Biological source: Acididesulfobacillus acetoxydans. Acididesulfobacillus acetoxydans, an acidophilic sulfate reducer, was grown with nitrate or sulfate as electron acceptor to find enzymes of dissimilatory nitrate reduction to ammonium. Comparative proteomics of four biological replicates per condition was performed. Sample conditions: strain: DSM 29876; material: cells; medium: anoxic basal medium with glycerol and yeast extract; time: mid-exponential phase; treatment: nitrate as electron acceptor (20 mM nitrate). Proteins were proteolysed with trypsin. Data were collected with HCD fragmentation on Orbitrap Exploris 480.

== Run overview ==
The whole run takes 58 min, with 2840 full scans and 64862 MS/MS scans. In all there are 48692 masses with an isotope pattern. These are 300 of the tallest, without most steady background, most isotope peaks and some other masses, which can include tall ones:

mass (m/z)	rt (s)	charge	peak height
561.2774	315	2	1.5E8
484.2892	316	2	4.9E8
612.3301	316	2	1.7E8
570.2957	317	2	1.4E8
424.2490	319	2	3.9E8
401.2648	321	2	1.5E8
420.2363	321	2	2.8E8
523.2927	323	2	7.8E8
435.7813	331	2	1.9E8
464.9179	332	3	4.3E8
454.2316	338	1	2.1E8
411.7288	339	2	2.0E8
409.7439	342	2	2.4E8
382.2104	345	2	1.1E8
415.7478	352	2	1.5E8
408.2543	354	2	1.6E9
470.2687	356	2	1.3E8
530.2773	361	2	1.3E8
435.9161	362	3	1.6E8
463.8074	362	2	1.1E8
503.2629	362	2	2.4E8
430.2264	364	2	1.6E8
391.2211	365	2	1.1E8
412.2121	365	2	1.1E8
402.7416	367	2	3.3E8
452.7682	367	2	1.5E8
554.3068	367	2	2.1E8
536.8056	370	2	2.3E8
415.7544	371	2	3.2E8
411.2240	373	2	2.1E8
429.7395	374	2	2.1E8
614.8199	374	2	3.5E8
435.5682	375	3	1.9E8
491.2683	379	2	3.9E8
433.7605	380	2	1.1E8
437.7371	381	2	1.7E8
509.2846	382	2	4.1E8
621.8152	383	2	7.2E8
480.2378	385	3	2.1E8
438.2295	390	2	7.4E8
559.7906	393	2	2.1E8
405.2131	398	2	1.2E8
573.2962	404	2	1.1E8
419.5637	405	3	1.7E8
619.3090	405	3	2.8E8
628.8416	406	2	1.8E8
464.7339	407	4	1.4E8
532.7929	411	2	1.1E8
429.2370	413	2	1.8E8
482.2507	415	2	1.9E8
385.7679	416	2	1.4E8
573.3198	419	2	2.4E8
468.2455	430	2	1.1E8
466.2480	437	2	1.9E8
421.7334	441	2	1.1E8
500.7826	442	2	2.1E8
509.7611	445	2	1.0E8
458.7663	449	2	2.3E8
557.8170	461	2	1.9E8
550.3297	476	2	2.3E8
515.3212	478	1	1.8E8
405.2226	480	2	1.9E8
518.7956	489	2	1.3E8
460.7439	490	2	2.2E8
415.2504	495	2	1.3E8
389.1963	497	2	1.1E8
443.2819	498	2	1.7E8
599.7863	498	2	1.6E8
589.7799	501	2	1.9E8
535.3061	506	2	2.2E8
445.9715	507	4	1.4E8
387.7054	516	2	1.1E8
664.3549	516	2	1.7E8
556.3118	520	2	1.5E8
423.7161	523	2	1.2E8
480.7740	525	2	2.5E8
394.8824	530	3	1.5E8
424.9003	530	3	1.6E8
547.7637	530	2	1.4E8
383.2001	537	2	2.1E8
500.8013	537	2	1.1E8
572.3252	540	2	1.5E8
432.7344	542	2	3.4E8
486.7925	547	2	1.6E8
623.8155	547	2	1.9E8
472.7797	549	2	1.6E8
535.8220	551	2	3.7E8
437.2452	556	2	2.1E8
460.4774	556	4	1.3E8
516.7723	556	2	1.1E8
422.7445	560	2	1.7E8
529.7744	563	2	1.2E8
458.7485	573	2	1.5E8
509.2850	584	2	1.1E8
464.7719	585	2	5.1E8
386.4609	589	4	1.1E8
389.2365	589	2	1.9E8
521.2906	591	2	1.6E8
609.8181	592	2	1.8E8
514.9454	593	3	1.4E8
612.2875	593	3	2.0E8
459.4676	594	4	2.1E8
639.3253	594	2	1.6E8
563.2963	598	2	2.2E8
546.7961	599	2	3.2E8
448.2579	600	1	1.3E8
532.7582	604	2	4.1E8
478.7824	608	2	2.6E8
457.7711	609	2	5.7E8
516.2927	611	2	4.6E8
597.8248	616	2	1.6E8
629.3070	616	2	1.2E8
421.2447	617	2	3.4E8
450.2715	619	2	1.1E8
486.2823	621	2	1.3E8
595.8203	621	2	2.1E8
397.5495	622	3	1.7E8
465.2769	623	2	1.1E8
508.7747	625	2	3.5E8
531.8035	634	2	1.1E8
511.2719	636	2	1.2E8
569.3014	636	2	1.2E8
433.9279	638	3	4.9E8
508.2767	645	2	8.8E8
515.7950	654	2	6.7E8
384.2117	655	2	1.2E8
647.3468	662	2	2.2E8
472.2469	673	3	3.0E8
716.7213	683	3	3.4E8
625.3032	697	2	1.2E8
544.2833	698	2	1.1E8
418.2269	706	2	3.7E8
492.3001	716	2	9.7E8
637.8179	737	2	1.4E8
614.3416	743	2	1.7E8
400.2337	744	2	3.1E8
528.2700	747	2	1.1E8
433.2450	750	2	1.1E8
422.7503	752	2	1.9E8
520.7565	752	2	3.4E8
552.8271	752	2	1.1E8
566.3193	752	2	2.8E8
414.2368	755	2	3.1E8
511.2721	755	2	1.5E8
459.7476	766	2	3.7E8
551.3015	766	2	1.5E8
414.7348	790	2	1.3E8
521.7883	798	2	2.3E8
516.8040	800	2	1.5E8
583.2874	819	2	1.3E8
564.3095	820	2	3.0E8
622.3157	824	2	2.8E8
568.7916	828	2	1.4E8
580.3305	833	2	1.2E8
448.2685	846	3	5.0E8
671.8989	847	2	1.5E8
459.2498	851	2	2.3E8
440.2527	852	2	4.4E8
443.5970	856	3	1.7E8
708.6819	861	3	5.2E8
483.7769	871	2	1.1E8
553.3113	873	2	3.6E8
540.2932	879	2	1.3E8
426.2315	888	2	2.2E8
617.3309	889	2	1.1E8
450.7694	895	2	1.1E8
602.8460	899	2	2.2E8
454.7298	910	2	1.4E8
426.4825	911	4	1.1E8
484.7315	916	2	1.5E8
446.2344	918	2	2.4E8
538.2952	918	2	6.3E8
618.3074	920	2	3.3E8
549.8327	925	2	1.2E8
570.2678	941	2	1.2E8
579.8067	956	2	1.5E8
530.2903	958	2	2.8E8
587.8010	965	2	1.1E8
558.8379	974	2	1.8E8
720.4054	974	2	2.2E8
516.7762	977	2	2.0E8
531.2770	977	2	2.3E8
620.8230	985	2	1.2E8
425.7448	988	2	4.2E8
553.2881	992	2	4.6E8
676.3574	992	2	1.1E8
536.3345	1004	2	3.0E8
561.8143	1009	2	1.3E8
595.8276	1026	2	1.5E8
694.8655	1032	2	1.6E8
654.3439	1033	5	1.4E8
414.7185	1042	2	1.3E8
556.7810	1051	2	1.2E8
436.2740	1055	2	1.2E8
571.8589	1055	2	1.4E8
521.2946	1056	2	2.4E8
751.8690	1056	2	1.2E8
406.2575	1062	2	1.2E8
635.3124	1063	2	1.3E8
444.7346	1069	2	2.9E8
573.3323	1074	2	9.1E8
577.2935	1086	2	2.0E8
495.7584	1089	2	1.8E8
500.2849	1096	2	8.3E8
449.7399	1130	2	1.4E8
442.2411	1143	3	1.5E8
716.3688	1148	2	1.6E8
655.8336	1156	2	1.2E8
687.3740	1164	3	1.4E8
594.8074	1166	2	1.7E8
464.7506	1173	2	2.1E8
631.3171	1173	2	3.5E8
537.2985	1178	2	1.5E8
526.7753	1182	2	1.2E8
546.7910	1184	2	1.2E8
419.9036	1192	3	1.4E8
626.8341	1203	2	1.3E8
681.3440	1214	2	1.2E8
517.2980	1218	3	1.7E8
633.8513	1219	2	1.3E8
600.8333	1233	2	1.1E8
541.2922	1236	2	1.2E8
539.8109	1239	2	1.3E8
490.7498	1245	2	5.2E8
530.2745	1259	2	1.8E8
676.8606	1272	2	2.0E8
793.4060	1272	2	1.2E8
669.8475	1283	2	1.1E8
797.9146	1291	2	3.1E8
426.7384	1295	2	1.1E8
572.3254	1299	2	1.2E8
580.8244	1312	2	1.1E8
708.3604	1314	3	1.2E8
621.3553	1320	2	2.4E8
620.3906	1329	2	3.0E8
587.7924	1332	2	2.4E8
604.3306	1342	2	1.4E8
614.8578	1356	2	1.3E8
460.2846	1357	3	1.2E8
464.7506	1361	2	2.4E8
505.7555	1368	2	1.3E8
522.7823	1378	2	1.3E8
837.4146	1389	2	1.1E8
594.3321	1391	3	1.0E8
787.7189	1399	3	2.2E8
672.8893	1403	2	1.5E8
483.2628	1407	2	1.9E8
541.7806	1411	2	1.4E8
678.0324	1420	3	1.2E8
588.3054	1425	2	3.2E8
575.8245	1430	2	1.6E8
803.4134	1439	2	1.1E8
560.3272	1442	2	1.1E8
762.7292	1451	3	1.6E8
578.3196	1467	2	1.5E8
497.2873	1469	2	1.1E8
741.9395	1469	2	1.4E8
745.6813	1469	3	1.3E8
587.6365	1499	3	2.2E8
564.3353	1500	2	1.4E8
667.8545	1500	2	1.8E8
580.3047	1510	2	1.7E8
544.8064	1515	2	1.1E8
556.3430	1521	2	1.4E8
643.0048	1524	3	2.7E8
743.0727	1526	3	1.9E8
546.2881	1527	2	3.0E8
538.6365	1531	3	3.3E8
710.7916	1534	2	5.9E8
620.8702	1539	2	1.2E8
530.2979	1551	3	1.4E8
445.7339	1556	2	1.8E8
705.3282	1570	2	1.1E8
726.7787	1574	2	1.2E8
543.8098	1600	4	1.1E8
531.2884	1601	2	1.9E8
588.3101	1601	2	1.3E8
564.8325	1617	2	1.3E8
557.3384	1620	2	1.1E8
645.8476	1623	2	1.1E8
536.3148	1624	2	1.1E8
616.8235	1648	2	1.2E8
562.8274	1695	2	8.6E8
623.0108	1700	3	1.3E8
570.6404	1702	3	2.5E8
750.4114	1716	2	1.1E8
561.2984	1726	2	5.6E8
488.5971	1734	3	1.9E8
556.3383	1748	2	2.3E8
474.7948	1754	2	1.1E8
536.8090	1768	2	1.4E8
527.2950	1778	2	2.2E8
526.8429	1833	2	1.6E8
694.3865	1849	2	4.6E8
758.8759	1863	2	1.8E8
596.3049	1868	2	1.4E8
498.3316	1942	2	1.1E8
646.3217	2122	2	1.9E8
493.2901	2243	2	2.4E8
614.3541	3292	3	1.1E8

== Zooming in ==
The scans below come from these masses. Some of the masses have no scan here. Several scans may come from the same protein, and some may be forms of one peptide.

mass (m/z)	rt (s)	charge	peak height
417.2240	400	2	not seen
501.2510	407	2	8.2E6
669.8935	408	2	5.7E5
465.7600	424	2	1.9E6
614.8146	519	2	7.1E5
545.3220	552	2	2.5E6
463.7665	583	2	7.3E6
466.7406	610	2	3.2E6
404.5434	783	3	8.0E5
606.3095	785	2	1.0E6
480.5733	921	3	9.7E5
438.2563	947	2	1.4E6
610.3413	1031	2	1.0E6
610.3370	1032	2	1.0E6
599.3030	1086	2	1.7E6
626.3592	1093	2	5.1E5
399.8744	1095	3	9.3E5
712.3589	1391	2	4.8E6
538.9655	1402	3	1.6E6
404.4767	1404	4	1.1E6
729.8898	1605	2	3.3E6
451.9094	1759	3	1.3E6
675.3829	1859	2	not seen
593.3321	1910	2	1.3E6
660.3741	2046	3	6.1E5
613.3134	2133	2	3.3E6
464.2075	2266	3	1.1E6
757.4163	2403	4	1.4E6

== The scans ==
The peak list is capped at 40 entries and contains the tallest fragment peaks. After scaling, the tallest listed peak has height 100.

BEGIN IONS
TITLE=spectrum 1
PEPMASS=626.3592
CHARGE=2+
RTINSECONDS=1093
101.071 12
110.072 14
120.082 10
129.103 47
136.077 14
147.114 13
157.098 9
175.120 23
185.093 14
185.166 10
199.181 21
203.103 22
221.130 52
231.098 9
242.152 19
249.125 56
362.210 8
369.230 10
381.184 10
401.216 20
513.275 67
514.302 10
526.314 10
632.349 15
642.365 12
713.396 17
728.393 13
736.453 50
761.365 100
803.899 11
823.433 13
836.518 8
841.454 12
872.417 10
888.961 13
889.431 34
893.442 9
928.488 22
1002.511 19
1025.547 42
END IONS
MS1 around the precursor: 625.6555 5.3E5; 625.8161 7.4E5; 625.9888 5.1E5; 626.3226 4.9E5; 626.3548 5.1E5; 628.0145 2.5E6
Fragment annotation:
mz,ion
175.120,y1
401.216,y3
514.302,y4
642.365,y5
713.396,y6
841.454,y7
928.488,y8
1025.547,y9
513.275,y9²⁺
199.181,a2
101.071,imm Q
Possible peptides:
- LLPSQAQIPER (99%)

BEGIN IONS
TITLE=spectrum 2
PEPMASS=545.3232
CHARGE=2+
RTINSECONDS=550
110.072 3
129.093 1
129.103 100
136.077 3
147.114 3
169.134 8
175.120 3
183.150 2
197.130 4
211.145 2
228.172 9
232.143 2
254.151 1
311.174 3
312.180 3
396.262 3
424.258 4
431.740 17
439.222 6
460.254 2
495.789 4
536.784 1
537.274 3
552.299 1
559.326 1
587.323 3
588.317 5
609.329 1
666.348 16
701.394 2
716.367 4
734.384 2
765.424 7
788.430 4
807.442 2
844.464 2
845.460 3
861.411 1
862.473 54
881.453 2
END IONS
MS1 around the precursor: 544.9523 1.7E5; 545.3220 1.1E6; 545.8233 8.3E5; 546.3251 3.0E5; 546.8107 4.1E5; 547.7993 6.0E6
Fragment annotation:
mz,ion
147.114,y1
439.222,y3
609.329,y5
666.348,y6
765.424,y7
862.473,y8
431.740,y8²⁺
495.789,y9²⁺
228.172,b2
129.103,y1-H2O
844.464,y8-H2O
211.145,b2-NH3
169.134,PV-CO internal
197.130,PV internal
254.151,PVG internal
311.174,PVGG internal
424.258,PVGGI internal
587.323,PVGGIY internal
136.077,imm Y
Possible peptides:
- VKPVGGIYEK (99%)
Likely co-fragmented peptide: GSGTSIQEVGR, charge 2, m/z 545.78; its peaks: y1 175.120, y2 232.143, y4 460.254, y5 588.317, y6 701.394, y7 788.430

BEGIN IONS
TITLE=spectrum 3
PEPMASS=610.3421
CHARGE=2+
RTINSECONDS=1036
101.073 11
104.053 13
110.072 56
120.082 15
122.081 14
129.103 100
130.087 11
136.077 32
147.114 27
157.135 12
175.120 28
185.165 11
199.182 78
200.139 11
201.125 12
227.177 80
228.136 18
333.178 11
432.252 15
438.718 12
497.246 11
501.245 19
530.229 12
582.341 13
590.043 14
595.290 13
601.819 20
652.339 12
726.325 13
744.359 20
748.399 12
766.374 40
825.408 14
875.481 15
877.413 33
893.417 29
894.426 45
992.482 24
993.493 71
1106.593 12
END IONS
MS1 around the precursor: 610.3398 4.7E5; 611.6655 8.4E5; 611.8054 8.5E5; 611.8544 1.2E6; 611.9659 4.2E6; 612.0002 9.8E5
Fragment annotation:
mz,ion
147.114,y1
333.178,y3
432.252,y4
652.339,y6
766.374,y7
894.426,y8
993.493,y9
497.246,y9²⁺
1106.593,y10
227.177,b2
129.103,y1-H2O
130.087,y1-NH3
877.413,y8-NH3
438.718,y8-H2O²⁺
199.182,a2
601.819,precursor-NH3²⁺
200.139,VQ-CO internal
228.136,VQ internal
101.073,imm Q
136.077,imm Y
Possible peptides:
- LLVQNGYVGEK (99%)

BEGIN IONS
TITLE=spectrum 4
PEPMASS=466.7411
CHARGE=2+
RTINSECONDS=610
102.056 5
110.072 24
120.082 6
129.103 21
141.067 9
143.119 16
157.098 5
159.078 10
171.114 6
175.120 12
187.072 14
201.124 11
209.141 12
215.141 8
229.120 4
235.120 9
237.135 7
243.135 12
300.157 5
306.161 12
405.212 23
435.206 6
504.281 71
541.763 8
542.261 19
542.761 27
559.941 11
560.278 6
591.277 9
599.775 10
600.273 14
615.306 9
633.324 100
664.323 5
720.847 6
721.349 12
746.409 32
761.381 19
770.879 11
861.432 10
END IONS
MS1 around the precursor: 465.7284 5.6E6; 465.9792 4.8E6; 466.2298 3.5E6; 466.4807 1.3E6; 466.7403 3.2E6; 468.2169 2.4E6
Fragment annotation:
mz,ion
405.212,y3
504.281,y4
633.324,y5
746.409,y6
861.432,y7
187.072,b2
300.157,b3
159.078,a2
201.124,VT internal
215.141,IE-CO internal
229.120,DI internal
243.135,IE internal
102.056,imm E
Possible peptides:
- ADIEVTRE (99%)

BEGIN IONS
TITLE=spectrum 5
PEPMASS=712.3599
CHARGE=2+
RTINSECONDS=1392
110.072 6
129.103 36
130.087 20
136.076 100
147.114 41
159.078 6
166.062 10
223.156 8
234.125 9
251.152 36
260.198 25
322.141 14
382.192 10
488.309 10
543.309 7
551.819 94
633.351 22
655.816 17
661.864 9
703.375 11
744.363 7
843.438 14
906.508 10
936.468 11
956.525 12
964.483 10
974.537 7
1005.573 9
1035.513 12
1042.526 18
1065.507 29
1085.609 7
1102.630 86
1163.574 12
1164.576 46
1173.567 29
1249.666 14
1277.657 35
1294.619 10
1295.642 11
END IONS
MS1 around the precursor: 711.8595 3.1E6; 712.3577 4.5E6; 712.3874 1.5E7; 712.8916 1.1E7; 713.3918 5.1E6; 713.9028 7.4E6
Fragment annotation:
mz,ion
147.114,y1
1042.526,y9
1173.567,y10
655.816,y11²⁺
251.152,b2
382.192,b3
129.103,y1-H2O
130.087,y1-NH3
223.156,a2
110.072,imm H
136.076,imm Y
Possible peptides:
- LHMGQVYETFAK (90%)
Likely co-fragmented peptide: TGYPVFRDEVLK, charge 2, m/z 712.39; its peaks: b2 159.078, y2 260.198, b3 322.141, y4 488.309, y7 906.508, b8 936.468, y8 1005.573, b9 1065.507, y9 1102.630, b10 1164.576, b11 1277.657

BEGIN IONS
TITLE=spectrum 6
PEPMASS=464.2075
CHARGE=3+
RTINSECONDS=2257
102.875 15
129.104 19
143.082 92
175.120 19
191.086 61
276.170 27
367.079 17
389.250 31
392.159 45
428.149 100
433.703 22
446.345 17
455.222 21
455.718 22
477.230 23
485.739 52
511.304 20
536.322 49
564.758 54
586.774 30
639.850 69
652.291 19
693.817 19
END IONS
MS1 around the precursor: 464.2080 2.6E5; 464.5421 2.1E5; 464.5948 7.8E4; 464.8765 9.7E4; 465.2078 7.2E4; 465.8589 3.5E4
Fragment annotation:
mz,ion
175.120,y1
276.170,y2
389.250,y3
536.322,y4
485.739,y8²⁺
586.774,y10²⁺
652.291,y11²⁺
477.230,y8-NH3²⁺
191.086,a2
Possible peptides:
- SMSDPIADFLTR + a calcium ion in place of two protons (+37.947 Da) (site open) (90%)

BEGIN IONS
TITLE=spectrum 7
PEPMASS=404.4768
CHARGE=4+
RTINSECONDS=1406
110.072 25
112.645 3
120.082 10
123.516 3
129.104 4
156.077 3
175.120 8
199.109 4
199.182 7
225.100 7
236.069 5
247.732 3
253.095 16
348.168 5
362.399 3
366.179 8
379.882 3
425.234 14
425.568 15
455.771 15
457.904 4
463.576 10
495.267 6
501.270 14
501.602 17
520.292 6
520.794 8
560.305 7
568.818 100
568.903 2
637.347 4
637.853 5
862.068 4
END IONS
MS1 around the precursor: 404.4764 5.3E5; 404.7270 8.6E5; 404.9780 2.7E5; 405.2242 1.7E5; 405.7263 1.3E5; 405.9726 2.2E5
Fragment annotation:
mz,ion
175.120,y1
455.771,y7²⁺
520.292,y8²⁺
568.818,y9²⁺
637.347,y10²⁺
425.234,y10³⁺
463.576,y11³⁺
501.270,y12³⁺
560.305,y9-NH3²⁺
199.182,a2
225.100,DH-CO internal
253.095,DH internal
366.179,LDH internal
110.072,imm H
120.082,imm F
425.568,y10³⁺ M+1
501.602,y12³⁺ M+1
520.794,y8²⁺ M+1
637.853,y10²⁺ M+1
Possible peptides:
- ILDHPEFGVLYRR (99%)

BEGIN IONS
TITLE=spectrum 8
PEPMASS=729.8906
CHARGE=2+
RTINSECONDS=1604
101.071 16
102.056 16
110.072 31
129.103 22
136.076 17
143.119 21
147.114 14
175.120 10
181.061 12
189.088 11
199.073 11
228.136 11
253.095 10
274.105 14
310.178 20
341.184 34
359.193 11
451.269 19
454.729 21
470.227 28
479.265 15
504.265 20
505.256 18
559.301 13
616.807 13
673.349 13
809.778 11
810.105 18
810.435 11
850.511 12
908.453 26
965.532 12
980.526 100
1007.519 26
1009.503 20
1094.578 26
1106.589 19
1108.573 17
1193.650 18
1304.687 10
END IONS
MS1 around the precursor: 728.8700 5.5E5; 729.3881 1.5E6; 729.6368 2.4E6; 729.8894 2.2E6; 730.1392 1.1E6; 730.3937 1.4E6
Fragment annotation:
mz,ion
175.120,y1
451.269,y3
980.526,y8
559.301,y9²⁺
616.807,y10²⁺
673.349,y11²⁺
479.265,b4
102.056,imm E
110.072,imm H
136.076,imm Y
Possible peptides:
- ILDHPEFGVLYR (90%)
Likely co-fragmented peptide: ESGITPVDRPEVDVVQVEDGKELIYK, charge 4, m/z 729.39; its peaks: y1 147.114, b3 274.105, y2 310.178, y7 850.511, y8 965.532, y9 1094.578, y10 1193.650

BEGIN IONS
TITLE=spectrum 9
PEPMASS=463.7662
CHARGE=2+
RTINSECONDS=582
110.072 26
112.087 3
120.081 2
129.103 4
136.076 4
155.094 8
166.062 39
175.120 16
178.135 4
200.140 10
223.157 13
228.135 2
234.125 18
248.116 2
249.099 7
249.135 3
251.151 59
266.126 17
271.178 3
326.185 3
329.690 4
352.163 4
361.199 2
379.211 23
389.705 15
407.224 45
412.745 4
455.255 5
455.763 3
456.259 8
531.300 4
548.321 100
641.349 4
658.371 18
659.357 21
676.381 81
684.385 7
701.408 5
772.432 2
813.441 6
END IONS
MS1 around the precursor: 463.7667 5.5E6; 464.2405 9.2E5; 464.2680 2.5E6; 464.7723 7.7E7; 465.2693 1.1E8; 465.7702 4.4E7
Fragment annotation:
mz,ion
175.120,y1
548.321,y4
676.381,y5
813.441,y6
407.224,y6²⁺
251.151,b2
379.211,b3
271.178,y2-NH3
531.300,y4-NH3
659.357,y5-NH3
361.199,b3-H2O
223.157,a2
455.255,precursor-NH3²⁺
266.126,HQ internal
110.072,imm H
112.087,imm R-NH3
136.076,imm Y
Possible peptides:
- IHQPYLR (99%)

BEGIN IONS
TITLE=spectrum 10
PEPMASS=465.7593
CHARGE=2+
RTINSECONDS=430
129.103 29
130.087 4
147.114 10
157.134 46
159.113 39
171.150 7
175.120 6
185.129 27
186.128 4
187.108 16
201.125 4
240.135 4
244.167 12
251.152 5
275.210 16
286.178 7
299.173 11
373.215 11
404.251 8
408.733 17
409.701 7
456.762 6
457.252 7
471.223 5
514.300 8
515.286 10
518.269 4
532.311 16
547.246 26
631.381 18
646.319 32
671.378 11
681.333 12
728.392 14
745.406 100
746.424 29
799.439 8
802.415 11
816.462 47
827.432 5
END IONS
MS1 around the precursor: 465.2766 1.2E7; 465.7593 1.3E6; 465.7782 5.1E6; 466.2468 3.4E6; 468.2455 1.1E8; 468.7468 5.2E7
Fragment annotation:
mz,ion
147.114,y1
244.167,y2
671.378,y6
802.415,y7
129.103,y1-H2O
130.087,y1-NH3
457.252,precursor-NH3²⁺
Possible peptides:
- KMADLQPK (90%)

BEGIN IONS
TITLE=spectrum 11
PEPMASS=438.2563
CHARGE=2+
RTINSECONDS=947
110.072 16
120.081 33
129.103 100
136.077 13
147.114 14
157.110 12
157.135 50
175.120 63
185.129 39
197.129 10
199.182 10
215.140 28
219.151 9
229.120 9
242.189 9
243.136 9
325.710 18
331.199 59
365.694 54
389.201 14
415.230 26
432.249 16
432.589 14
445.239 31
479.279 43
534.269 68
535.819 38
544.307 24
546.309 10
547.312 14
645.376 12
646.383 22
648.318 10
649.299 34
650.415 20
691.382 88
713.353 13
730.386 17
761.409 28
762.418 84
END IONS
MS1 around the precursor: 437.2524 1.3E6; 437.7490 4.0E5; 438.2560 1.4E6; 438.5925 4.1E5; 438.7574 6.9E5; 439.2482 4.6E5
Fragment annotation:
mz,ion
147.114,y1
331.199,y3
445.239,y4
544.307,y5
691.382,y6
762.418,y7
185.129,b2
129.103,y1-H2O
157.135,a2
120.081,imm F
Possible peptides:
- IAFVNPSK (99%)

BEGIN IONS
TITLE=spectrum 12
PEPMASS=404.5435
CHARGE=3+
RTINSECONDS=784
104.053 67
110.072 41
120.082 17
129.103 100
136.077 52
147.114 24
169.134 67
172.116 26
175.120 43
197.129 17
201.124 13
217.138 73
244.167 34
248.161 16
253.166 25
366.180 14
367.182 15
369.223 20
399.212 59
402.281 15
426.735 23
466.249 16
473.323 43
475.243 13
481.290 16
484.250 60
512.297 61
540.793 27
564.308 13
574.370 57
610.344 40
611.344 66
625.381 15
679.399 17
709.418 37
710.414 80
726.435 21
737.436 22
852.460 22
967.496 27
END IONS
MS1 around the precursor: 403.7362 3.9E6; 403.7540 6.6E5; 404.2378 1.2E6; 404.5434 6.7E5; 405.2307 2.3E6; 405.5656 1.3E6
Fragment annotation:
mz,ion
175.120,y1
402.281,y3
473.323,y4
574.370,y5
737.436,y6
369.223,y6²⁺
852.460,y7
426.735,y7²⁺
967.496,y8
484.250,y8²⁺
540.793,y9²⁺
475.243,y8-H2O²⁺
217.138,a2
104.053,imm M
136.077,imm Y
Possible peptides:
- MIDDYTAKVR (99%)
Likely co-fragmented peptide: IKDMTLLSHR, charge 3, m/z 405.23; its peaks: y3 399.212, y4 512.297, y5 625.381, y6 726.435

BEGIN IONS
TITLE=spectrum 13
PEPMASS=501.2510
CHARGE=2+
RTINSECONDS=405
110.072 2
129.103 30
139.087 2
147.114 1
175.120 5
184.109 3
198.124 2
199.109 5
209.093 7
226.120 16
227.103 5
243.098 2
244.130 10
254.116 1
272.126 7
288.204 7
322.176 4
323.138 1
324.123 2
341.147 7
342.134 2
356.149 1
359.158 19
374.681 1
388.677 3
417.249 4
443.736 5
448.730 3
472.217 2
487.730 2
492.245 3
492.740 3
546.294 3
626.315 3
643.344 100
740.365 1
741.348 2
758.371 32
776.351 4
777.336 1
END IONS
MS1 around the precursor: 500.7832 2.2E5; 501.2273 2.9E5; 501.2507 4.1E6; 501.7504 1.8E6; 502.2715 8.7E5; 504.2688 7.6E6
Fragment annotation:
mz,ion
175.120,y1
288.204,y2
417.249,y3
546.294,y4
643.344,y5
322.176,y5²⁺
758.371,y6
443.736,y7²⁺
244.130,b2
359.158,b3
626.315,y5-NH3
740.365,y6-H2O
741.348,y6-NH3
226.120,b2-H2O
227.103,b2-NH3
341.147,b3-H2O
342.134,b3-NH3
492.245,precursor-H2O²⁺
492.740,precursor-NH3²⁺
356.149,PEE internal
Possible peptides:
- DKDPEELR (99%)

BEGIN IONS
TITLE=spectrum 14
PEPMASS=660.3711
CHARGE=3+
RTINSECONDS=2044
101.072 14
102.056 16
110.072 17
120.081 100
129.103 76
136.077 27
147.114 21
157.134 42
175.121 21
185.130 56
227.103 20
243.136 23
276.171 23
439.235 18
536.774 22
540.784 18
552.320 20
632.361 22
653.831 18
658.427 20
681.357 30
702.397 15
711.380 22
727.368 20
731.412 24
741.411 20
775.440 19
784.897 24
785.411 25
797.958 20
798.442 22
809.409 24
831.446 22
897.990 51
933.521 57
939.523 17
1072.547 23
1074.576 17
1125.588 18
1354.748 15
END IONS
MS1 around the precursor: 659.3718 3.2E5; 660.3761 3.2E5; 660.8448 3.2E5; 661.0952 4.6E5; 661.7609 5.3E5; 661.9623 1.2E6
Fragment annotation:
mz,ion
147.114,y1
939.523,y7
1125.588,y9
741.411,y12²⁺
797.958,y13²⁺
897.990,y15²⁺
933.521,y16²⁺
185.130,b2
129.103,y1-H2O
775.440,y6-NH3
157.134,a2
101.072,imm Q
102.056,imm E
120.081,imm F
Possible peptides:
- IAAELKEVDAFQELFKK (90%)

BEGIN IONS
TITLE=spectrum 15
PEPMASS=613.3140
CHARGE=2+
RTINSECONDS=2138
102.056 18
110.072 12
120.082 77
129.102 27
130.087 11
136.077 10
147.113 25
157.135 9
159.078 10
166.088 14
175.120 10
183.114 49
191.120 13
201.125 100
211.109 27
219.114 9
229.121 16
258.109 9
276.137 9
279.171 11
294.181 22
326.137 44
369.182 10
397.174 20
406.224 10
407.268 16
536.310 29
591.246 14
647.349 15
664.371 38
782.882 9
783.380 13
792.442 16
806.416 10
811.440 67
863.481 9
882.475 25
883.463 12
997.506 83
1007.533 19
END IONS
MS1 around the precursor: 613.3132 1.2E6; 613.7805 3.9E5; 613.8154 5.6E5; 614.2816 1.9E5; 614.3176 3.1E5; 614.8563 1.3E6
Fragment annotation:
mz,ion
147.113,y1
294.181,y2
407.268,y3
536.310,y4
664.371,y5
811.440,y6
406.224,y6²⁺
882.475,y7
997.506,y8
229.121,b2
129.102,y1-H2O
130.087,y1-NH3
647.349,y5-NH3
211.109,b2-H2O
326.137,b3-H2O
397.174,b4-H2O
102.056,a1
201.125,a2
191.120,AF-CO internal
219.114,AF internal
258.109,QE internal
276.137,FQ internal
120.082,imm F
Possible peptides:
- EVDAFQELFK (99%)

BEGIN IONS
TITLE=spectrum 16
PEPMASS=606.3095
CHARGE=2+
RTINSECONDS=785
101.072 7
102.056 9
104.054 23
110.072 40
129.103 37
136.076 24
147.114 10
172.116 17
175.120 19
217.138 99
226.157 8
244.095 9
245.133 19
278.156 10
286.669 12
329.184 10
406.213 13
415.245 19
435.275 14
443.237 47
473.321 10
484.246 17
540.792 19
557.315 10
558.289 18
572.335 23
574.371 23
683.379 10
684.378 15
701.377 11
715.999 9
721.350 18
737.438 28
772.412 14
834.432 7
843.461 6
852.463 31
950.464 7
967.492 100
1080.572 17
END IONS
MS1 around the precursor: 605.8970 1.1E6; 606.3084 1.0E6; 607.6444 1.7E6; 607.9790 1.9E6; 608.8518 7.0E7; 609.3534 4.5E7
Same neutral mass as scan 12, at another charge and at about the same time. Recurring here: scan 12's y1, y4, y5, y6, y7, y8, y8²⁺ and y9²⁺.
Fragment annotation:
mz,ion
175.120,y1
473.321,y4
574.371,y5
737.438,y6
852.463,y7
967.492,y8
484.246,y8²⁺
1080.572,y9
540.792,y9²⁺
245.133,b2
950.464,y8-NH3
217.138,a2
104.054,imm M
136.076,imm Y
Possible peptides:
- MIDDYTAKVR (99%)
Likely co-fragmented peptide: RAGSAPKDQAQDQETHGGATSSAAEHFLR, charge 5, m/z 605.50; its peaks: y3 435.275, b5 443.237, y4 572.335, y5 701.377, y6 772.412

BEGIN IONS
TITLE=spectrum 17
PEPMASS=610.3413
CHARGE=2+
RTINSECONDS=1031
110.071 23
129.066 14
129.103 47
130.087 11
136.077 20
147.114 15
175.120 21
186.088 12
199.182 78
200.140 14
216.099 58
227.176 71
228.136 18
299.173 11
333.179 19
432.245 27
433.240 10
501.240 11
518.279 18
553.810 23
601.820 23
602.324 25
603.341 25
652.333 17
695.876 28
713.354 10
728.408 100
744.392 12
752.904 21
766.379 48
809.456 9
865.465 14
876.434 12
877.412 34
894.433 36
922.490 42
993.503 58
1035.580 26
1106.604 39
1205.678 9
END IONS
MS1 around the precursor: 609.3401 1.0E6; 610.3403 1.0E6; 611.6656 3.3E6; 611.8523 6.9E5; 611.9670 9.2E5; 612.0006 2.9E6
The same precursor as scan 3 and at about the same time. Shared peaks include that scan's y1, y3, y4, y6, y7, y8, y9 and y10.
Fragment annotation:
mz,ion
147.114,y1
333.179,y3
432.245,y4
652.333,y6
766.379,y7
894.433,y8
993.503,y9
1106.604,y10
227.176,b2
129.103,y1-H2O
130.087,y1-NH3
876.434,y8-H2O
877.412,y8-NH3
199.182,a2
601.820,precursor-NH3²⁺
200.140,VQ-CO internal
228.136,VQ internal
136.077,imm Y
602.324,precursor-NH3²⁺ M+1
Possible peptides:
- LLVQNGYVGEK (99%)

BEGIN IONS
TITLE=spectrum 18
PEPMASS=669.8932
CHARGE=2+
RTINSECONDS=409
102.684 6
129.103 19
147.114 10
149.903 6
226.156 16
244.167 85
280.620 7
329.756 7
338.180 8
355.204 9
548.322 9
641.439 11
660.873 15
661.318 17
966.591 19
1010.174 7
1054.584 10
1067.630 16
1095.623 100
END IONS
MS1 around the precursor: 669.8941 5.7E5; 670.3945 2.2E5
Fragment annotation:
mz,ion
147.114,y1
244.167,y2
1054.584,y10
966.591,b9
1095.623,b10
548.322,b10²⁺
129.103,y1-H2O
226.156,y2-H2O
355.204,y3-H2O
1067.630,a10
Possible peptides:
- KRPLVTEAAEPK (90%)

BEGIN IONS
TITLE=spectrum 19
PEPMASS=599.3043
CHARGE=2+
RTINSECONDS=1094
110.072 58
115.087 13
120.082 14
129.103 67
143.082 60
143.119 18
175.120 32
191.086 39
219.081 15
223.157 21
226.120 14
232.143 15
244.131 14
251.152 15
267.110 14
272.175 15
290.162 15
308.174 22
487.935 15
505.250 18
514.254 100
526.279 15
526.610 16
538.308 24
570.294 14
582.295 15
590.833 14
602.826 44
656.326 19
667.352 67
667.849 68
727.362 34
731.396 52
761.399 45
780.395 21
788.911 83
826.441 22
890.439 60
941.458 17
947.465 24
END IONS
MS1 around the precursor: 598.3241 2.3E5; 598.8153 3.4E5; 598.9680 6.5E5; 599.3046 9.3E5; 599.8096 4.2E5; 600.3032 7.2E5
Fragment annotation:
mz,ion
175.120,y1
761.399,y6
890.439,y7
514.254,y8²⁺
308.174,b3
505.250,y8-H2O²⁺
290.162,b3-H2O
143.119,a2
110.072,imm H
Possible peptides:
- GIHETEGWLR (90%)

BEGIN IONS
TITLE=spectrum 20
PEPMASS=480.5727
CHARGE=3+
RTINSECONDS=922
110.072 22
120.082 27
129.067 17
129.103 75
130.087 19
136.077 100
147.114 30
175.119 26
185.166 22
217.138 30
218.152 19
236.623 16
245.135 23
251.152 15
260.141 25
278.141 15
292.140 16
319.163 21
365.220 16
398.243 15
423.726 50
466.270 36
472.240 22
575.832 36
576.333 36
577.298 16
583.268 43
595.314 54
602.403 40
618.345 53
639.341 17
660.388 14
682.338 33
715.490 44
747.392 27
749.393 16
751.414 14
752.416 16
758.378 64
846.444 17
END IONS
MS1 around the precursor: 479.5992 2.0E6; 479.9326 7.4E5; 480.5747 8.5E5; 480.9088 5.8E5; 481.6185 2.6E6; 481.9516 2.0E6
Fragment annotation:
mz,ion
147.114,y1
218.152,y2
365.220,y3
466.270,y4
595.314,y5
758.378,y6
251.152,b2
583.268,b5
292.140,b5²⁺
682.338,b6
129.103,y1-H2O
130.087,y1-NH3
577.298,y5-H2O
618.345,b6-CH4SO
110.072,imm H
120.082,imm F
136.077,imm Y
Possible peptides:
- LHM(ox)GQVYETFAK (99%)

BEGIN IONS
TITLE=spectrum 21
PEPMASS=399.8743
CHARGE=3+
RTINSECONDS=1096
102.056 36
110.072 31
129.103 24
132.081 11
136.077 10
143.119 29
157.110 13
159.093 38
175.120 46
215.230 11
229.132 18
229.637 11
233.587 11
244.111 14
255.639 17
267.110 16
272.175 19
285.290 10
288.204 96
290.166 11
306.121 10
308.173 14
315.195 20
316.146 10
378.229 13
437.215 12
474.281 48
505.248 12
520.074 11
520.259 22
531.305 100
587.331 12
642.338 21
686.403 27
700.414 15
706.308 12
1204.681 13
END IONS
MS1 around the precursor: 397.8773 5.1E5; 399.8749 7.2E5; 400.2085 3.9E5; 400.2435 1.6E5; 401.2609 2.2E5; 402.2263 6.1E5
Fragment annotation:
mz,ion
175.120,y1
288.204,y2
474.281,y3
531.305,y4
308.173,b3
437.215,b4
157.110,y1-H2O
229.132,y3-NH3²⁺
642.338,y5-H2O
505.248,y8-H2O²⁺
520.259,b5-H2O
143.119,a2
244.111,GW internal
267.110,HE internal
102.056,imm E
110.072,imm H
159.093,imm W
229.637,y3-NH3²⁺ M+1
Possible peptides:
- GIHETEGWLR (99%)

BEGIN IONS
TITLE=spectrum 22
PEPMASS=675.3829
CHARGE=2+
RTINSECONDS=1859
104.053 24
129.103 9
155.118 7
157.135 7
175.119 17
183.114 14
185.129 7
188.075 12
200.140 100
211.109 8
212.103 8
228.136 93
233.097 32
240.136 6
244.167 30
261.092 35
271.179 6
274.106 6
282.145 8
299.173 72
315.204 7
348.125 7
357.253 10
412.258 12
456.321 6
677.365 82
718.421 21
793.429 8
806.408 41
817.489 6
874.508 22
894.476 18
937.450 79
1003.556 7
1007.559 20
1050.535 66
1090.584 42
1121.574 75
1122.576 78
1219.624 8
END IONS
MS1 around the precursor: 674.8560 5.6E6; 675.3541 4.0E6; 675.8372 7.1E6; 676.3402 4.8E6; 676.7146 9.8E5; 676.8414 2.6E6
Fragment annotation:
mz,ion
175.119,y1
793.429,y7
894.476,y8
1007.559,y9
212.103,b3-H2O
Possible peptides:
- ATGILTDAYGLVR (90%)
Likely co-fragmented peptide: NLALMEPYLER, charge 2, m/z 674.85; its peaks: b2 228.136, b3 299.173, b4 412.258, y5 677.365, y6 806.408, y7 937.450, y8 1050.535

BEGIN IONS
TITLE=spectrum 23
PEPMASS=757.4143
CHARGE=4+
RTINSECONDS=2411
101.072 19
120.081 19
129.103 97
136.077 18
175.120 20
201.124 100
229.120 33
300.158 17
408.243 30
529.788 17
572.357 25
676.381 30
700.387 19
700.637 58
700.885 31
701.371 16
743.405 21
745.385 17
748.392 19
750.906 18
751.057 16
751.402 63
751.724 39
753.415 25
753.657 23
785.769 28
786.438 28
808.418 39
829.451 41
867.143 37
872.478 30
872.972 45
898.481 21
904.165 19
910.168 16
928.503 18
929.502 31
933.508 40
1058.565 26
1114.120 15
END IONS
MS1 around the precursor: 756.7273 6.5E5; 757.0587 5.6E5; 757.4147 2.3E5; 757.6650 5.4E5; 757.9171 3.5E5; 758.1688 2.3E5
Fragment annotation:
mz,ion
175.120,y1
572.357,y5
408.243,y7²⁺
1058.565,y9
529.788,y9²⁺
701.371,y12²⁺
750.906,y13²⁺
808.418,y14²⁺
872.478,y15²⁺
676.381,y18³⁺
1114.120,y20²⁺
785.769,y21³⁺
829.451,y22³⁺
867.143,y23³⁺
933.508,y25³⁺
700.387,y25⁴⁺
229.120,b2
300.158,b3
928.503,b17²⁺
201.124,a2
101.072,imm Q
700.637,y25⁴⁺ M+1
700.885,y25⁴⁺ M+2
872.972,y15²⁺ M+1
Possible peptides:
- DIAQLMKAEGLIKDVETIQDDKQGVIR (99%)

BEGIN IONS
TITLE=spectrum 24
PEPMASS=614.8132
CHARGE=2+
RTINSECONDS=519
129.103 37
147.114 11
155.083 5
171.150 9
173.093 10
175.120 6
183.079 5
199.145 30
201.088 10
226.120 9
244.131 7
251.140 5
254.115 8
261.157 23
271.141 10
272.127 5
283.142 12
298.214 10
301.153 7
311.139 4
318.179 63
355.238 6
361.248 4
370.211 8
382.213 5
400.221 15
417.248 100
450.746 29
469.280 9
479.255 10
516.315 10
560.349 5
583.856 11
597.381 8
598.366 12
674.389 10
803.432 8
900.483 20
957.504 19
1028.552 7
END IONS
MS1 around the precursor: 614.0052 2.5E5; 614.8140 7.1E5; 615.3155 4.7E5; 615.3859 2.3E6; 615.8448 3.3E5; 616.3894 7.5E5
Fragment annotation:
mz,ion
147.114,y1
361.248,y3
560.349,y5
674.389,y6
803.432,y7
900.483,y8
450.746,y8²⁺
957.504,y9
479.255,y9²⁺
1028.552,y10
201.088,b2
272.127,b3
129.103,y1-H2O
183.079,b2-H2O
254.115,b3-H2O
311.139,b4-H2O
173.093,a2
244.131,a3
226.120,AGP internal
283.142,AQT-H2O internal
301.153,AQT internal
Possible peptides:
- EAAGPENAQTLK (99%)

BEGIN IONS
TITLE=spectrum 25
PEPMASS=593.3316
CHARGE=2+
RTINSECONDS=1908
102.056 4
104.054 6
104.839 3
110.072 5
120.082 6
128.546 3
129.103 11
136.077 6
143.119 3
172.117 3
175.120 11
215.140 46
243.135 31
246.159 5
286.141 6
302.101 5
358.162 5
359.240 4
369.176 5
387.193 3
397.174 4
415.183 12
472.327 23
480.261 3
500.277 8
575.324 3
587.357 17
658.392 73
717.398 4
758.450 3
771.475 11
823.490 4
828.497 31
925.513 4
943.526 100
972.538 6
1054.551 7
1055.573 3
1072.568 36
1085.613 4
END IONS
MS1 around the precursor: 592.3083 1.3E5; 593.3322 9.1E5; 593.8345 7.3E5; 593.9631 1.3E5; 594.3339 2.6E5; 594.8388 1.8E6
Fragment annotation:
mz,ion
175.120,y1
246.159,y2
359.240,y3
472.327,y4
587.357,y5
658.392,y6
771.475,y7
828.497,y8
943.526,y9
1072.568,y10
243.135,b2
358.162,b3
415.183,b4
925.513,y9-H2O
1054.551,y10-H2O
397.174,b4-H2O
215.140,a2
286.141,DGI internal
302.101,EDG internal
102.056,imm E
Possible peptides:
- IEDGIADLLAR (99%)

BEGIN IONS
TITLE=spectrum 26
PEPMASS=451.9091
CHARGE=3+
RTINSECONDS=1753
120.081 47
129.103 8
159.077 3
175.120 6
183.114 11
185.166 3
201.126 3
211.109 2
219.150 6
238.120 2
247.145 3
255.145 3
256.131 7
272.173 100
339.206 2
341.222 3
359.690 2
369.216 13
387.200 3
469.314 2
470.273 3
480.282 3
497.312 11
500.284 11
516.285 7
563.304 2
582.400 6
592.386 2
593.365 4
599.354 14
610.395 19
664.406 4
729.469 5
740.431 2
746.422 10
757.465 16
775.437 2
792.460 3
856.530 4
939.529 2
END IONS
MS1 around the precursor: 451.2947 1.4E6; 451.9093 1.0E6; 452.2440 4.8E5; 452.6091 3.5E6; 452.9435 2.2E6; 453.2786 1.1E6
Against scan 15, the neutral mass is about 128.09 Da heavier. Shifted by that mass, divided by the ion's charge: that scan's y4 to 664.406 (y5 here), y5 to 792.460 (y6 here), y6 to 939.529 (y7 here), y6²⁺ to 470.273 (y7²⁺ here).
Fragment annotation:
mz,ion
664.406,y5
792.460,y6
939.529,y7
470.273,y7²⁺
563.304,y9²⁺
129.103,y1-H2O
775.437,y6-NH3
211.109,b2-H2O
201.126,a2
120.081,imm F
Possible peptides:
- EVDAFQELFKK (90%)
Likely co-fragmented peptide: KLPSALFVIDPR, charge 3, m/z 452.61; its peaks: y1 175.120, y2 272.173, y3 387.200, b5 497.312, y4 500.284, y5 599.354, b6 610.395, y6 746.422, b7 757.465, b8 856.530

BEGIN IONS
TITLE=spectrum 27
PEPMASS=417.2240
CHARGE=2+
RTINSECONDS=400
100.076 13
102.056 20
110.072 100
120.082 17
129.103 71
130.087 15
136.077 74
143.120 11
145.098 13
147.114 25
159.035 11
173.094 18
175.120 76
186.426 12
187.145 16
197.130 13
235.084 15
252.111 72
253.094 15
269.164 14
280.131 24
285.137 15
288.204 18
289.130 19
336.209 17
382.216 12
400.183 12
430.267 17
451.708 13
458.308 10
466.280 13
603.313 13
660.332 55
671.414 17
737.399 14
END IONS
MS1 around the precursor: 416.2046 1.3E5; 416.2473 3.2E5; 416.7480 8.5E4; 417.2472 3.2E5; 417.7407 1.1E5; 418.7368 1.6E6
Fragment annotation: none
Possible peptides: not identified

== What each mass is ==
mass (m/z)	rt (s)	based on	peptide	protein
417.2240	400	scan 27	unknown	-
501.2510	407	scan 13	DKDPEELR	Cro/C1-type HTH domain profile (A0A8S0X4A4)
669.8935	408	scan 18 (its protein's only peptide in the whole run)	KRPLVTEAAEPK	4Fe-4S ferredoxin-type, iron-sulphur binding domain protein (A0A8S0WFA1) (rests on one peptide)
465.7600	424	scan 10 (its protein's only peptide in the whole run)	KMADLQPK	Membrane insertase OXA1/ALB3/YidC (A0A8S0W6G3) (rests on one peptide)
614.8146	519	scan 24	EAAGPENAQTLK	endopeptidase La (A0A8S0WL26)
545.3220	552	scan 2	VKPVGGIYEK	endopeptidase La (A0A8S0WL26)
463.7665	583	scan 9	IHQPYLR	3'-5' exoribonuclease YhaM (A0A8S0X3N2)
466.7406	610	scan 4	ADIEVTRE	Uncharacterized protein (A0A8S0XBU8)
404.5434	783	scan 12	MIDDYTAKVR	Cro/C1-type HTH domain profile (A0A8S0X4A4)
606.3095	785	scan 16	MIDDYTAKVR	Cro/C1-type HTH domain profile (A0A8S0X4A4)
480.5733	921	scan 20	LHM(ox)GQVYETFAK	Uncharacterized protein (A0A8S0XBU8)
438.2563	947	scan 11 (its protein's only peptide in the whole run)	IAFVNPSK	4Fe-4S ferredoxin-type iron-sulfur binding domain profile (A0A8S0WQ39) (rests on one peptide)
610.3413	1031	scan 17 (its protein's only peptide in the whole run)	LLVQNGYVGEK	Mannitol-specific phosphotransferase enzyme IIA component (A0A8S0W2N9) (rests on one peptide)
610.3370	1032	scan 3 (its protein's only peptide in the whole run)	LLVQNGYVGEK	Mannitol-specific phosphotransferase enzyme IIA component (A0A8S0W2N9) (rests on one peptide)
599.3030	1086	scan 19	GIHETEGWLR	Aldehyde ferredoxin oxidoreductase (A0A8S0XB11)
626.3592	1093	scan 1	LLPSQAQIPER	endopeptidase La (A0A8S0WL26)
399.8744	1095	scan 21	GIHETEGWLR	Aldehyde ferredoxin oxidoreductase (A0A8S0XB11)
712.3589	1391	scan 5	LHMGQVYETFAK	Uncharacterized protein (A0A8S0XBU8)
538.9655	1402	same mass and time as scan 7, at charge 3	ILDHPEFGVLYRR	3'-5' exoribonuclease YhaM (A0A8S0X3N2)
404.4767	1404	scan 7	ILDHPEFGVLYRR	3'-5' exoribonuclease YhaM (A0A8S0X3N2)
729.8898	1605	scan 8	ILDHPEFGVLYR	3'-5' exoribonuclease YhaM (A0A8S0X3N2)
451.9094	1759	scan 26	EVDAFQELFKK	Uncharacterized protein (A0A8S0XBU8)
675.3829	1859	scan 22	ATGILTDAYGLVR	endopeptidase La (A0A8S0WL26)
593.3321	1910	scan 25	IEDGIADLLAR	endopeptidase La (A0A8S0WL26)
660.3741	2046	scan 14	IAAELKEVDAFQELFKK	Uncharacterized protein (A0A8S0XBU8)
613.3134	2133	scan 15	EVDAFQELFK	Uncharacterized protein (A0A8S0XBU8)
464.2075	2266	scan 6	SMSDPIADFLTR with a calcium ion in place of two protons (+37.947 Da) (unlocalised)	rpsH
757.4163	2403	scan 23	DIAQLMKAEGLIKDVETIQDDKQGVIR	rpsH

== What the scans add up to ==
- Scans 1, 2, 22, 24 and 25: 5 peptides of endopeptidase La (DEACI_0412, A0A8S0WL26). These scans cover residues 78-88, 92-102, 135-146, 410-422 and 575-584 of its 629 residues.
- Scans 4, 5, 14, 15, 20 and 26: 5 peptides of Uncharacterized protein (DEACI_0770, A0A8S0XBU8). These scans cover residues 41-69 and 98-105 of its 105 residues.
- Scans 6 and 23: 2 peptides of Small ribosomal subunit protein uS8 (rpsH, A0A8S0Y202). These scans cover residues 2-13 and 35-61 of its 132 residues.
- Scans 7, 8 and 9: 3 peptides of 3'-5' exoribonuclease YhaM (DEACI_0892, A0A8S0X3N2). These scans cover residues 134-146 and 153-159 of its 312 residues.
- Scans 12, 13 and 16: 2 peptides of Cro/C1-type HTH domain profile (DEACI_1313, A0A8S0X4A4). These scans cover residues 88-95 and 103-112 of its 116 residues.